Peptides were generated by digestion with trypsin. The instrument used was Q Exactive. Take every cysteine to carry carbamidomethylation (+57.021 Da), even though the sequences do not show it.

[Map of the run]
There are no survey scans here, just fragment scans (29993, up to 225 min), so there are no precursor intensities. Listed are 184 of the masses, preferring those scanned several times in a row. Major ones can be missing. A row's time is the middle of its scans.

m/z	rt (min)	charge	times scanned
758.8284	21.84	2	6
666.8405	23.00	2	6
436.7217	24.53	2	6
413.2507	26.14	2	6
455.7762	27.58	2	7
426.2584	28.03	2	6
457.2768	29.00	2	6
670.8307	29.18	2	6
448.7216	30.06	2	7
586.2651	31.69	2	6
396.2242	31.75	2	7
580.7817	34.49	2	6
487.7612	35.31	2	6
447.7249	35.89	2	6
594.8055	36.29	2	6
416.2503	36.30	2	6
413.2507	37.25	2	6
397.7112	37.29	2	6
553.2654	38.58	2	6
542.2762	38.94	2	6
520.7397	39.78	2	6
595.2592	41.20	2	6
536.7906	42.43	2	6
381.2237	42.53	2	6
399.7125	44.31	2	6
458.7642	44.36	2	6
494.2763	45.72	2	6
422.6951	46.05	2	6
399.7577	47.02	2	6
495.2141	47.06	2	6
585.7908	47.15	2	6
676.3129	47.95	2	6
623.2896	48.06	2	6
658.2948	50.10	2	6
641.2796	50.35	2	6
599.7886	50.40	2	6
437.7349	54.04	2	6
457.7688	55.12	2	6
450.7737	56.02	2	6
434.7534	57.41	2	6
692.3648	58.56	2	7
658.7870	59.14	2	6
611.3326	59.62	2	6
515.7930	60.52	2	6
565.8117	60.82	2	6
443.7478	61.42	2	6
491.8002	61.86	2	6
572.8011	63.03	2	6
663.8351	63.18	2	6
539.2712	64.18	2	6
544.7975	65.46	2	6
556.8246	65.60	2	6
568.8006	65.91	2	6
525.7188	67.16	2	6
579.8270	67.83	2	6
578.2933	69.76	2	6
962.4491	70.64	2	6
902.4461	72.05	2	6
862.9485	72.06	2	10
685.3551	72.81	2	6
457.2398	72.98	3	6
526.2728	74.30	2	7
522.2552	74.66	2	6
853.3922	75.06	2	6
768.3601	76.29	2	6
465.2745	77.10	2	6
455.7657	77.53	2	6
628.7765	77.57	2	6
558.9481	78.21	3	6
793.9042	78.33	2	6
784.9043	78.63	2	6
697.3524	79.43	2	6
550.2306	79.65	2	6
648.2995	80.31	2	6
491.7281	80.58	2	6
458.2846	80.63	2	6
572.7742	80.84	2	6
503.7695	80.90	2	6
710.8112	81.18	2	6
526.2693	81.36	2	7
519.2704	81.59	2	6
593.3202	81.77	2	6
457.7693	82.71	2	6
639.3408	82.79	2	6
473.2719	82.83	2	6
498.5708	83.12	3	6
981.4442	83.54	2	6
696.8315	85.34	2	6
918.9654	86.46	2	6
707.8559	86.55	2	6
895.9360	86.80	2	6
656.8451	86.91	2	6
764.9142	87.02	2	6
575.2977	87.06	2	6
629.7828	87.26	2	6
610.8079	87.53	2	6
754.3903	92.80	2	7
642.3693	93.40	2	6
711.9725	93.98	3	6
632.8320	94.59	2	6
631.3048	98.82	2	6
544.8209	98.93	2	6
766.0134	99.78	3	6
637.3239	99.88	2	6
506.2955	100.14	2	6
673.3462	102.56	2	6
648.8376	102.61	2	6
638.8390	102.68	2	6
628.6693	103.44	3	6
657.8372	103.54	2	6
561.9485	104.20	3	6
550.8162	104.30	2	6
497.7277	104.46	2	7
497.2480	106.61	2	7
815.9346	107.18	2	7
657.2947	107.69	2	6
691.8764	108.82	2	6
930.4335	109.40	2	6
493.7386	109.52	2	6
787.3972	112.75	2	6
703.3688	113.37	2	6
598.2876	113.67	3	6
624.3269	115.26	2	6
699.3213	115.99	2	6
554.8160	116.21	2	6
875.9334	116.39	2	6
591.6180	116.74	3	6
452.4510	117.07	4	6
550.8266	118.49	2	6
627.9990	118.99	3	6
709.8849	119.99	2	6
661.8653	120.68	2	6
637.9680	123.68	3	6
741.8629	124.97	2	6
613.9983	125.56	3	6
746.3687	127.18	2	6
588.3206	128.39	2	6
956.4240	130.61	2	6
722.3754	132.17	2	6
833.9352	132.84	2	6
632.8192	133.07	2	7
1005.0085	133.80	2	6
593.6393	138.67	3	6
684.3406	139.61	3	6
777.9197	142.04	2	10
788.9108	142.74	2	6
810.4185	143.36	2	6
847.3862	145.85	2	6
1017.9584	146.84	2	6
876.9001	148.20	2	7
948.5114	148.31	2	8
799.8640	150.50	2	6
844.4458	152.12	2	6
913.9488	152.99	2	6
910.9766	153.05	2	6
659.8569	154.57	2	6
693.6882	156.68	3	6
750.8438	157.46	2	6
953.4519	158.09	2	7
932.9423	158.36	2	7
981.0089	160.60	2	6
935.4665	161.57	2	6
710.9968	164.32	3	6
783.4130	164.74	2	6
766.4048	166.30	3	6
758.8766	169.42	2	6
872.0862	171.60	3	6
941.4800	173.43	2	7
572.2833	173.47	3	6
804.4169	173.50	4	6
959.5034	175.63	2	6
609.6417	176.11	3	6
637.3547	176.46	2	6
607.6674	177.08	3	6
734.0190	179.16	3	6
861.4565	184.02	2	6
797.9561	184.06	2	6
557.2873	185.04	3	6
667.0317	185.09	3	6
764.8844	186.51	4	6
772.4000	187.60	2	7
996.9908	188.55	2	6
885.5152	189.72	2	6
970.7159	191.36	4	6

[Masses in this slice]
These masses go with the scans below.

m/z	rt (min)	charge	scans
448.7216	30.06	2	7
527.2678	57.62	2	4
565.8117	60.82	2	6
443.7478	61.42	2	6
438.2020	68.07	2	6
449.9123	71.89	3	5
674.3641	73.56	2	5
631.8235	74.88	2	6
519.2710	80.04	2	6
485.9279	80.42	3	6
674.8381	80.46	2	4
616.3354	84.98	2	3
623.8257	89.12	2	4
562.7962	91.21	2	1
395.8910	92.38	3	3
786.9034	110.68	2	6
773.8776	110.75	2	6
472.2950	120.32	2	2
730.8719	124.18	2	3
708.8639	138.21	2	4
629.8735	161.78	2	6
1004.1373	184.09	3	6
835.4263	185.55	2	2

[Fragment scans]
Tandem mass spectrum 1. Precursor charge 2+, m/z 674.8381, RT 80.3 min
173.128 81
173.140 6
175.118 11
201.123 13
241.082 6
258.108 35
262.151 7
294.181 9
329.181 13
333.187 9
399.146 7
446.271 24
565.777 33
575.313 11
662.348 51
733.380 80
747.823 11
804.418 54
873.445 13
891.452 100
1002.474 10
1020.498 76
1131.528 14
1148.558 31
ID: SLQESAASELASR - 99%
Ions assigned:
mz,ion
173.13,a2
175.12,y1
201.12,b2
258.11,int. QE
262.15,y2
329.18,b3
333.19,y3
446.27,y4
565.78,y11-H2O^2
575.31,y5
662.35,y6
733.38,y7
804.42,y8
873.45,y9-H2O
891.45,y9
1002.47,y10-H2O
1020.50,y10
1131.53,y11-NH3
1148.56,y11

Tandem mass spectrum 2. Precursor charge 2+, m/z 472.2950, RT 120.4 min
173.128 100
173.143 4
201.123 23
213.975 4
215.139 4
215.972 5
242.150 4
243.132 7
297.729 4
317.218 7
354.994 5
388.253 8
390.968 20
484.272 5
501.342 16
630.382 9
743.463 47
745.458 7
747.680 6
ID: TVLELAGIK - 99%
Ions assigned:
mz,ion
173.13,a2
201.12,b2
215.14,int. LE-CO
242.15,int. LAG
243.13,int. LE
317.22,y3
388.25,y4
501.34,y5
630.38,y6
743.46,y7

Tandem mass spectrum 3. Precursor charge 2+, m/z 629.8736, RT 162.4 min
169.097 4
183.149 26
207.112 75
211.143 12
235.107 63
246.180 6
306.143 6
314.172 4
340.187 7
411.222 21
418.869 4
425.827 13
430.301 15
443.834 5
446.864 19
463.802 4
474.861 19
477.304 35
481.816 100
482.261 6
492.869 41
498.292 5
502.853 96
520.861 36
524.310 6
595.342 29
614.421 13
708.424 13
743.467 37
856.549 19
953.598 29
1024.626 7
ID: AYAPLEAIALVK - 99%
Ions assigned:
mz,ion
207.11,a2
235.11,b2
246.18,y2
306.14,b3
314.17,int. LEA
340.19,int. PLE
411.22,int. APLE
430.30,y4
477.30,y9^2
524.31,int. PLEAI
595.34,int. PLEAIA
614.42,y6
743.47,y7
856.55,y8
953.60,y9

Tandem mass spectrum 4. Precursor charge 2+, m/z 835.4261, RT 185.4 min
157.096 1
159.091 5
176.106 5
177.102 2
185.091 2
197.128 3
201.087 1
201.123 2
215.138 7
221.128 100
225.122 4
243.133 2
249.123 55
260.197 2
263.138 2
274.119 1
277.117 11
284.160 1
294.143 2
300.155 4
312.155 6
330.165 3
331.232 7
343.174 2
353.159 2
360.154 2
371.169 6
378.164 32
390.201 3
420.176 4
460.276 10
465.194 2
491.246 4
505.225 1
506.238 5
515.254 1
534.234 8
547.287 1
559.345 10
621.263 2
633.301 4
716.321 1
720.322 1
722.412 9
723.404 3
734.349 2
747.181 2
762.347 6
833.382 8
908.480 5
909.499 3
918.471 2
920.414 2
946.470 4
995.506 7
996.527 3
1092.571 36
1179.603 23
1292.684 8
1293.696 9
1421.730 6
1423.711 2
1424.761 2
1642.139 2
ID: TFELSPSWYVEALK - 99%
Ions assigned:
mz,ion
157.10,int. SP-CO
159.09,immonium W
185.09,int. SP
201.09,int. EA
201.12,int. LS
215.14,int. EL-CO
221.13,a2
225.12,int. EL-H2O
243.13,int. EL
249.12,b2
260.20,y2
263.14,int. YV
274.12,int. SW
277.12,int. FE
300.16,int. VEA
312.16,int. ELS-H2O
330.17,int. ELS
331.23,y3
353.16,int. PSW-H2O
360.15,b3-H2O
371.17,int. PSW
378.16,b3
390.20,int. FEL
460.28,y4
491.25,b4
534.23,int. PSWY
559.35,y5
633.30,int. PSWYV
722.41,y6
762.35,int. PSWYVE
908.48,y7
995.51,y8
1092.57,y9
1179.60,y10
1292.68,y11
1293.70,y11 M+1
1421.73,y12

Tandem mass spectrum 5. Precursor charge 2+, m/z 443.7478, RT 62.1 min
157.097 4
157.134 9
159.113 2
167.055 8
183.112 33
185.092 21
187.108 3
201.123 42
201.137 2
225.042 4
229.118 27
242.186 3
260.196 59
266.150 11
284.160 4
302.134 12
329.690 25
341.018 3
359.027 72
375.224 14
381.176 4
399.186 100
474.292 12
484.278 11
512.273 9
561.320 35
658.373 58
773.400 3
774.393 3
ID: LDPSVDLK - 99%
Ions assigned:
mz,ion
157.10,int. PS-CO
159.11,int. SV-CO
185.09,int. PS
187.11,int. SV
201.12,a2
229.12,b2
242.19,y2-H2O
260.20,y2
266.15,int. PSV-H2O
284.16,int. PSV
302.13,int. SVD
329.69,y6^2
375.22,y3
399.19,int. DPSV
474.29,y4
484.28,a5
512.27,b5
561.32,y5
658.37,y6
773.40,y7

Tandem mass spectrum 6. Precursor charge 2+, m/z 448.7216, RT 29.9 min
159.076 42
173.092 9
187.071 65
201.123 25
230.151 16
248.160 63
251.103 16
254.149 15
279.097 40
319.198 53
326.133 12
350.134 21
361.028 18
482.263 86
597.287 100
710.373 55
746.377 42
ID: ADIDYATK - 99%
Ions assigned:
mz,ion
159.08,a2
173.09,int. AT
187.07,b2
230.15,y2-H2O
248.16,y2
251.10,int. DY-CO
279.10,int. DY
319.20,y3
350.13,int. DYA
482.26,y4
597.29,y5
710.37,y6

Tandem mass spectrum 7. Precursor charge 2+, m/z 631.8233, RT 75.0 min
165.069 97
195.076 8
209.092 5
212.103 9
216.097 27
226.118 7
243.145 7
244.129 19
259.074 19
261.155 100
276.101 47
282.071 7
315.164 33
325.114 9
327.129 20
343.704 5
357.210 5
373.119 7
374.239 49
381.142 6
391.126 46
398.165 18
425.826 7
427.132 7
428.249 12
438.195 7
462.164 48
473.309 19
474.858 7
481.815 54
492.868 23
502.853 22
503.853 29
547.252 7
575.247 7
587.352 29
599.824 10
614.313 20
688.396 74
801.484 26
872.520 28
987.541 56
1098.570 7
ID: M[+15.9949]QDAITNVINK - 99%
Ions assigned:
mz,ion
212.10,b2-CH4SO
216.10,int. TN
243.15,y2-H2O
244.13,y2-NH3
259.07,b2-NH3
261.16,y2
276.10,b2
315.16,int. TNV
327.13,b3-CH4SO
357.21,y3-NH3
373.12,b3-H2O
374.24,y3
391.13,b3
398.17,b4-CH4SO
428.25,y8-NH3^2
462.16,b4
473.31,y4
547.25,a5
575.25,b5
587.35,y5
599.82,parent-CH4SO^2
688.40,y6
801.48,y7
872.52,y8
987.54,y9
1098.57,y10-NH3

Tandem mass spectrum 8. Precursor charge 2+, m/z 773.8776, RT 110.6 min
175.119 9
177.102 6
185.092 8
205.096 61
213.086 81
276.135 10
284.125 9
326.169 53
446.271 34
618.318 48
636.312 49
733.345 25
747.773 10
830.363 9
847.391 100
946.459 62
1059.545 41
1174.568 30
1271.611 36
ID: FGAPDIVNDGDSIAR - 99%
Ions assigned:
mz,ion
175.12,y1
177.10,a2
185.09,int. PD-CO
205.10,b2
213.09,int. PD
276.14,b3
284.13,int. APD
326.17,int. PDI
446.27,y4
618.32,y6
636.31,y12^2
733.35,y7
830.36,y8-NH3
847.39,y8
946.46,y9
1059.55,y10
1174.57,y11
1271.61,y12

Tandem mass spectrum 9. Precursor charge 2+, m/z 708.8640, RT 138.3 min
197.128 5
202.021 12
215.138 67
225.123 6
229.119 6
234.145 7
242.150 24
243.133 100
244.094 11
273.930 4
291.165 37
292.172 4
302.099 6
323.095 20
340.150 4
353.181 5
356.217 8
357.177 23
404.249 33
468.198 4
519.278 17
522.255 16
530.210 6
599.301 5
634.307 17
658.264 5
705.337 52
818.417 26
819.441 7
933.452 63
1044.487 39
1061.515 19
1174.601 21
ID: LEIQDIADDIGSK - 99%
Ions assigned:
mz,ion
215.14,a2
225.12,b2-H2O
229.12,int. DI
234.15,y2
242.15,int. IQ
243.13,b2
244.09,int. QD
291.17,y3
302.10,int. ADD
353.18,y7^2
356.22,b3
357.18,int. IQD
404.25,y4
519.28,y5
522.26,y10-H2O^2
599.30,b5
634.31,y6
705.34,y7
818.42,y8
933.45,y9
1044.49,y10-NH3
1061.52,y10
1174.60,y11

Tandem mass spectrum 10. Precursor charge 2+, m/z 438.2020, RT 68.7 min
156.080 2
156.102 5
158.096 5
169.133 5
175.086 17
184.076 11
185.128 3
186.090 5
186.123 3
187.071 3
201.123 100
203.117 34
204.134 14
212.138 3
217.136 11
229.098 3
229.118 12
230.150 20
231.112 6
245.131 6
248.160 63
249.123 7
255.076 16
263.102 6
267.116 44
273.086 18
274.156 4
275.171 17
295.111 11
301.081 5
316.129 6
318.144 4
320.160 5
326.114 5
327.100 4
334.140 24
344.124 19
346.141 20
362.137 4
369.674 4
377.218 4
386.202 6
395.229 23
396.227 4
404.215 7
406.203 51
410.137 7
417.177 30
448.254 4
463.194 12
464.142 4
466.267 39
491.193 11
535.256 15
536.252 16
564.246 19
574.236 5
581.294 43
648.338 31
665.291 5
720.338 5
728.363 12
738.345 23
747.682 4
ID: M[+15.9949]FDAFTK - 99%
Ions assigned:
mz,ion
230.15,y2-H2O
231.11,b2-CH4SO
248.16,y2
267.12,a2
295.11,b2
320.16,int. AFT
334.14,int. FDA
346.14,b3-CH4SO
377.22,y3-H2O
395.23,y3
406.20,parent-CH4SO^2
410.14,b3
417.18,b4-CH4SO
448.25,y4-H2O
466.27,y4
564.25,b5-CH4SO
581.29,y5
665.29,b6-CH4SO
728.36,y6

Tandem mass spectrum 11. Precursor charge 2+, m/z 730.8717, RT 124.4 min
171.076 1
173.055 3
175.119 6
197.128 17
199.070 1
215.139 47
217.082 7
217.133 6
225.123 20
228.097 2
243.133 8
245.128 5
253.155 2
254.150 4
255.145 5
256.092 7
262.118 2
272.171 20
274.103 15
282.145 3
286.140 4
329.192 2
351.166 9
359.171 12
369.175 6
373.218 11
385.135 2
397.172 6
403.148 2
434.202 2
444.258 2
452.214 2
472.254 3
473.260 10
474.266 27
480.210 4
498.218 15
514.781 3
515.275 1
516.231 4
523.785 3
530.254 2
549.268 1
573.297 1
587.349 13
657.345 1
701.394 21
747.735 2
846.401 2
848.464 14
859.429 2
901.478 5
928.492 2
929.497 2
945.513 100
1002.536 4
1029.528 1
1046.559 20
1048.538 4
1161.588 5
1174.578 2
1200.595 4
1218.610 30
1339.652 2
ID: no reliable match

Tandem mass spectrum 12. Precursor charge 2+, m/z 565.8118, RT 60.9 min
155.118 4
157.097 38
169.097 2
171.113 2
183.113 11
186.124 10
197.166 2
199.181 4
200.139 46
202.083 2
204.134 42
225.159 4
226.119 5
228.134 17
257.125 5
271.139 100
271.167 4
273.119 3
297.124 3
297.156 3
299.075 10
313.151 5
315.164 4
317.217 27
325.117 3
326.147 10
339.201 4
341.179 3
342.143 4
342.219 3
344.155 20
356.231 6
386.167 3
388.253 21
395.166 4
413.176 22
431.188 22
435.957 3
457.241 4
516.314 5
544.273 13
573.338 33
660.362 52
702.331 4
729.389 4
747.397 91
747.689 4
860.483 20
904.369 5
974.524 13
ID: unidentified

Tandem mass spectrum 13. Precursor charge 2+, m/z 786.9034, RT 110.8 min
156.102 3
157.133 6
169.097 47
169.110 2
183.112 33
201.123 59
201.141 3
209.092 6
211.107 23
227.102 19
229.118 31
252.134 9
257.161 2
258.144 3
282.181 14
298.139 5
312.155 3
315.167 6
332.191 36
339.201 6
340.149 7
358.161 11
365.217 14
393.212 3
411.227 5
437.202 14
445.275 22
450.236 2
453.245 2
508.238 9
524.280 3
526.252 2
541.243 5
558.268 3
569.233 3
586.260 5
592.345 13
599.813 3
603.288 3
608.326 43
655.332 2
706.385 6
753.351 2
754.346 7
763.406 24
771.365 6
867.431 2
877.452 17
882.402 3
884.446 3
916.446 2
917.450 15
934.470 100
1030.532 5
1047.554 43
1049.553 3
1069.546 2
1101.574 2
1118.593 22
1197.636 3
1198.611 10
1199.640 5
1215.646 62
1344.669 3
ID: EVEPALGNGNFLGQK - 99%
Ions assigned:
mz,ion
169.10,int. PA
201.12,a2
209.09,int. EP-H2O
211.11,b2-H2O
227.10,int. EP
229.12,b2
257.16,y2-H2O
258.14,y2-NH3
282.18,int. PAL
298.14,int. EPA
315.17,y3-NH3
332.19,y3
339.20,int. PALG
340.15,b3-H2O
358.16,b3
437.20,b4-H2O
445.28,y4
453.25,int. PALGN
508.24,b5-H2O
524.28,y10^2
526.25,b5
592.35,y5
599.81,y12-NH3^2
608.33,y12^2
706.39,y6
763.41,y7
877.45,y8
917.45,y9-NH3
934.47,y9
1030.53,y10-NH3
1047.55,y10
1101.57,y11-NH3
1118.59,y11
1198.61,y12-NH3
1215.65,y12

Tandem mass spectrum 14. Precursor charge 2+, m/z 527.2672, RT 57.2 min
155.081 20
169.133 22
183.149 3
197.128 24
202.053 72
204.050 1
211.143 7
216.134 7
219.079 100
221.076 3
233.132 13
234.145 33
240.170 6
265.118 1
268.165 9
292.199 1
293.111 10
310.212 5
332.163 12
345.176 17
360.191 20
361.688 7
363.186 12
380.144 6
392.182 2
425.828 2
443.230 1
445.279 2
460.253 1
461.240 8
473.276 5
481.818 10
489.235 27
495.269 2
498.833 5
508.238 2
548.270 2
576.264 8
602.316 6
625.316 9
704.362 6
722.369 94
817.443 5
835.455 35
ID: AM[+15.9949]LPVYESK - 99%
Ions assigned:
mz,ion
155.08,b2-CH4SO
169.13,int. PV-CO
183.15,int. LP-CO
197.13,int. PV
211.14,int. LP
216.13,y2-H2O
219.08,b2
234.15,y2
265.12,int. YE-CO
268.17,b3-CH4SO
293.11,int. YE
310.21,int. LPV
332.16,b3
345.18,y3-H2O
360.19,int. PVY
361.69,y6^2
363.19,y3
380.14,int. YES
392.18,int. VYE
473.28,int. LPVY
489.24,int. PVYE
495.27,parent-CH4SO^2
508.24,y4-H2O
576.26,int. PVYES
625.32,y5
704.36,y6-H2O
722.37,y6
817.44,y7-H2O
835.46,y7

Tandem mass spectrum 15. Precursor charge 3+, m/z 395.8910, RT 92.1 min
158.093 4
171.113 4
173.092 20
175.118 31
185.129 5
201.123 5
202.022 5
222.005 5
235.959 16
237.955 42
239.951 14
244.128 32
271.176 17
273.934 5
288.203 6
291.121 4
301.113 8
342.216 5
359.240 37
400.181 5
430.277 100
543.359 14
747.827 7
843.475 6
ID: TAAVGAGDIAALR - 99%
Ions assigned:
mz,ion
158.09,y1-NH3
171.11,int. AV
173.09,b2
175.12,y1
185.13,int. IA
244.13,b3
271.18,y2-NH3
288.20,y2
301.11,int. GAGD
342.22,y3-NH3
359.24,y3
430.28,y4
543.36,y5
843.48,y9

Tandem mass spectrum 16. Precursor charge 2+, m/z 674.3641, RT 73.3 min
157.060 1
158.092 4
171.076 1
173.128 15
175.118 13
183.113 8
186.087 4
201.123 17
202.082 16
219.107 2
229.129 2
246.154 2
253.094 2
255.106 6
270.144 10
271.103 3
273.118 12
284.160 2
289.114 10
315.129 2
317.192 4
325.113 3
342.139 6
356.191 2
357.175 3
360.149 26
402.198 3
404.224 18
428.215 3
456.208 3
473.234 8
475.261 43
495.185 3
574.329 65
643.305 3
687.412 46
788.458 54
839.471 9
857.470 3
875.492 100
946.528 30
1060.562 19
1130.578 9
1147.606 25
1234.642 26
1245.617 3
ID: ISSNASTIVASAAR - 99%
Ions assigned:
mz,ion
158.09,y1-NH3
173.13,a2
175.12,y1
183.11,b2-H2O
186.09,int. NA
201.12,b2
202.08,int. SN
229.13,y2-NH3
246.15,y2
255.11,int. SNA-H2O
270.14,b3-H2O
271.10,int. SSN-H2O
273.12,int. SNA
289.11,int. SSN
317.19,y3
360.15,int. SSNA
402.20,b4
404.22,y4
456.21,b5-NH3
473.23,b5
475.26,y5
574.33,y6
643.31,b7-H2O
687.41,y7
788.46,y8
875.49,y9
946.53,y10
1060.56,y11
1130.58,y12-NH3
1147.61,y12
1234.64,y13

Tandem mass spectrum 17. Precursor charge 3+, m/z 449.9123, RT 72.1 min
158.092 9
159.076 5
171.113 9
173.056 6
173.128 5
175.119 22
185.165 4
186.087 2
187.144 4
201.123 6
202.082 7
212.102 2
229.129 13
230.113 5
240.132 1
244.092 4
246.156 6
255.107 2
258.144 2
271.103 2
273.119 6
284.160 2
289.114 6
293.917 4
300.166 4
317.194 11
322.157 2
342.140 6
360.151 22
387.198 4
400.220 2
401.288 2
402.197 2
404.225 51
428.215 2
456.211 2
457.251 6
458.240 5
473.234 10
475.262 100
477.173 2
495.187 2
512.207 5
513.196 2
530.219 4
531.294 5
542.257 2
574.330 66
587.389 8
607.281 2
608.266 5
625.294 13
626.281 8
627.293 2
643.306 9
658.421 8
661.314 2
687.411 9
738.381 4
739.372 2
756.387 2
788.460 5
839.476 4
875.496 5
Same neutral mass as scan 16, at another charge. Shared peaks include that scan's y2, y3, y4, y5, y6, y7, y8 and y9.
ID: ISSNASTIVASAAR - 99%
Ions assigned:
mz,ion
158.09,y1-NH3
159.08,int. AS
171.11,int. VA
173.13,a2
175.12,y1
186.09,int. NA
201.12,b2
202.08,int. SN
212.10,int. ASA-H2O
229.13,y2-NH3
230.11,int. ASA
240.13,int. VAS-H2O
246.16,y2
255.11,int. SNA-H2O
258.14,int. VAS
271.10,int. SSN-H2O
273.12,int. SNA
289.11,int. SSN
300.17,y3-NH3
317.19,y3
360.15,int. SSNA
387.20,y4-NH3
402.20,b4
404.23,y4
456.21,b5-NH3
457.25,y5-H2O
458.24,y5-NH3
473.23,b5
475.26,y5
542.26,b6-H2O
574.33,y6
643.31,b7-H2O
661.31,b7
687.41,y7
756.39,b8-H2O
788.46,y8
875.50,y9

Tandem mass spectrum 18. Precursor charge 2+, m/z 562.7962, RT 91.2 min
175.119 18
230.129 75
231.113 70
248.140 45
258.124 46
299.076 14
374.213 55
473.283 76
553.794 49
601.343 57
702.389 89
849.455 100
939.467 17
ID: QFFTQVAAGR - 99%
Ions assigned:
mz,ion
175.12,y1
248.14,a2
258.12,b2-H2O
374.21,y4
473.28,y5
553.79,parent-H2O^2
601.34,y6
702.39,y7
849.46,y8

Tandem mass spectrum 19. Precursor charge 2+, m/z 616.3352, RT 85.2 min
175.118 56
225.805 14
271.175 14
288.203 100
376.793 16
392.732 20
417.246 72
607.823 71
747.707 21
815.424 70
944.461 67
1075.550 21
ID: RITEVTDELR - 85% or anything else - 15%
Ions assigned:
mz,ion
175.12,y1
271.18,y2-NH3
288.20,y2
417.25,y3
607.82,parent-NH3^2
815.42,b7
944.46,b8
1075.55,y9

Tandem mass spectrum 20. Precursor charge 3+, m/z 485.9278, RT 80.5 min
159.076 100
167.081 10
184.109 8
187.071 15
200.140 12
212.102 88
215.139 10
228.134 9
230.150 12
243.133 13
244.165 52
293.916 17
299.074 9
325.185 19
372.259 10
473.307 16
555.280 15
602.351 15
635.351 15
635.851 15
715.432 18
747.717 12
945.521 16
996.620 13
ID: DAPNITELETKPK - 50% or DAPNLTELETKPK - 50%
These differ only by I and L, which have the same mass.
Ions assigned, taking the likeliest candidate:
mz,ion
159.08,a2
184.11,int. PN-CO
187.07,b2
200.14,int. NI-CO
212.10,int. PN
215.14,int. IT
228.13,int. NI
230.15,int. TK
243.13,int. EL
244.17,y2
325.19,int. PNI
372.26,y3
473.31,y4
602.35,y5
635.35,y11^2
635.85,y11^2 M+1
715.43,y6
945.52,y8

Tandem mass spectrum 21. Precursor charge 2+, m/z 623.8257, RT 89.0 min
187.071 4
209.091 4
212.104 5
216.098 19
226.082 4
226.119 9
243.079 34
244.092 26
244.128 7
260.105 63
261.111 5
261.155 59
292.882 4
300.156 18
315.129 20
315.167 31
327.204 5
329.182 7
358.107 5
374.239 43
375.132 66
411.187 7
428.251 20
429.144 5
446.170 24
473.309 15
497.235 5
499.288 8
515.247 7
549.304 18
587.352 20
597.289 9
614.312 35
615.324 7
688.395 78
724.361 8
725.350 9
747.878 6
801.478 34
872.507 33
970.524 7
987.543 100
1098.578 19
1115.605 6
Compared with scan 7, this peptide measures about 16.00 Da lighter. The peaks in common include scan 7's y2, y3, y4, y5, y6, y7, y8 and y9. Shifted by that mass: scan 7's b2 to 260.11, b3 to 375.13, b4 to 446.17.
ID: MQDAITNVINK - 99%
Ions assigned:
mz,ion
187.07,int. DA
216.10,int. TN
243.08,b2-NH3
244.09,int. QD
244.13,y2-NH3
260.11,b2
261.16,y2
300.16,int. DAI
315.13,int. QDA
315.17,int. TNV
327.20,int. NVI
329.18,int. ITN
358.11,b3-NH3
374.24,y3
375.13,b3
428.25,y8-NH3^2
429.14,b4-NH3
446.17,b4
473.31,y4
549.30,y10-H2O^2
587.35,y5
688.40,y6
801.48,y7
872.51,y8
970.52,y9-NH3
987.54,y9
1098.58,y10-NH3
1115.61,y10

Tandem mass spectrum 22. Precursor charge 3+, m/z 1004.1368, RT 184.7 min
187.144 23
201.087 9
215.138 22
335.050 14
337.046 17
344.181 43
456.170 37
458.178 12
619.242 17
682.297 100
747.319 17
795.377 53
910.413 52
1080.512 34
ID: TIEVPDDQYILDAAEEQGIDLPYSCR - 60% or anything else - 40%
Ions assigned:
mz,ion
187.14,a2
201.09,int. AE
215.14,b2
344.18,b3
456.17,int. PDDQ
682.30,y5
795.38,y6
910.41,y7
1080.51,y9

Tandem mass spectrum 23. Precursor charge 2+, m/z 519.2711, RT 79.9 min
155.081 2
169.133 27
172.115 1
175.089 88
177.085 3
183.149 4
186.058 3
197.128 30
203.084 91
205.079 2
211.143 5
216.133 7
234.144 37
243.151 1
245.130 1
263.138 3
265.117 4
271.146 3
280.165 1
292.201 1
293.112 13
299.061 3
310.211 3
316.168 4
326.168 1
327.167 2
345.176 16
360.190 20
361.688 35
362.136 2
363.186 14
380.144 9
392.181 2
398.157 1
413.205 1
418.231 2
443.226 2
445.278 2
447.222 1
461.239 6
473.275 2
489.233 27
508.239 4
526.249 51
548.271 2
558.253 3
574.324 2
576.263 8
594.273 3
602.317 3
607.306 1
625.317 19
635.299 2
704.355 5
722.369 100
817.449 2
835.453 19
Relative to scan 14, the neutral mass is about 15.99 Da lighter. Shared peaks include scan 14's y2, y3, y5, y6, y6^2 and y7. Moved by the same mass: that scan's b2 to 203.08, b3 to 316.17.
ID: AMLPVYESK - 99%
Ions assigned:
mz,ion
169.13,int. PV-CO
175.09,a2
183.15,int. LP-CO
197.13,int. PV
203.08,b2
211.14,int. LP
216.13,y2-H2O
234.14,y2
245.13,int. ML
263.14,int. VY
265.12,int. YE-CO
293.11,int. YE
310.21,int. LPV
316.17,b3
345.18,y3-H2O
360.19,int. PVY
361.69,y6^2
362.14,int. YES-H2O
363.19,y3
380.14,int. YES
392.18,int. VYE
418.23,y7^2
473.28,int. LPVY
489.23,int. PVYE
508.24,y4-H2O
526.25,y4
576.26,int. PVYES
607.31,y5-H2O
625.32,y5
704.36,y6-H2O
722.37,y6
817.45,y7-H2O
835.45,y7

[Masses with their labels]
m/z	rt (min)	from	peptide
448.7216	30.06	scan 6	ADIDYATK
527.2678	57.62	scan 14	AM[+15.9949]LPVYESK
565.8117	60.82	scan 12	not assigned
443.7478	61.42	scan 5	LDPSVDLK
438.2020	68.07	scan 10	M[+15.9949]FDAFTK
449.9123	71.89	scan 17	ISSNASTIVASAAR
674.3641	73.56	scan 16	ISSNASTIVASAAR
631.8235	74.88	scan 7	M[+15.9949]QDAITNVINK
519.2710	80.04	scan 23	AMLPVYESK
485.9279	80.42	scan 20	DAPNITELETKPK (I or L uncertain)
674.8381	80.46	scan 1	SLQESAASELASR
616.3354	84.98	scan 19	RITEVTDELR
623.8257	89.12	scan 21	MQDAITNVINK
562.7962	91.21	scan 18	QFFTQVAAGR
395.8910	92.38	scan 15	TAAVGAGDIAALR
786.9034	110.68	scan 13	EVEPALGNGNFLGQK
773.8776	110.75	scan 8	FGAPDIVNDGDSIAR
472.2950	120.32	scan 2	TVLELAGIK
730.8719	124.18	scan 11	not assigned
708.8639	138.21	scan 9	LEIQDIADDIGSK
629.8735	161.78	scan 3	AYAPLEAIALVK
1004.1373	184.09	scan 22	TIEVPDDQYILDAAEEQGIDLPYSCR (uncertain)
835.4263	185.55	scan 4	TFELSPSWYVEALK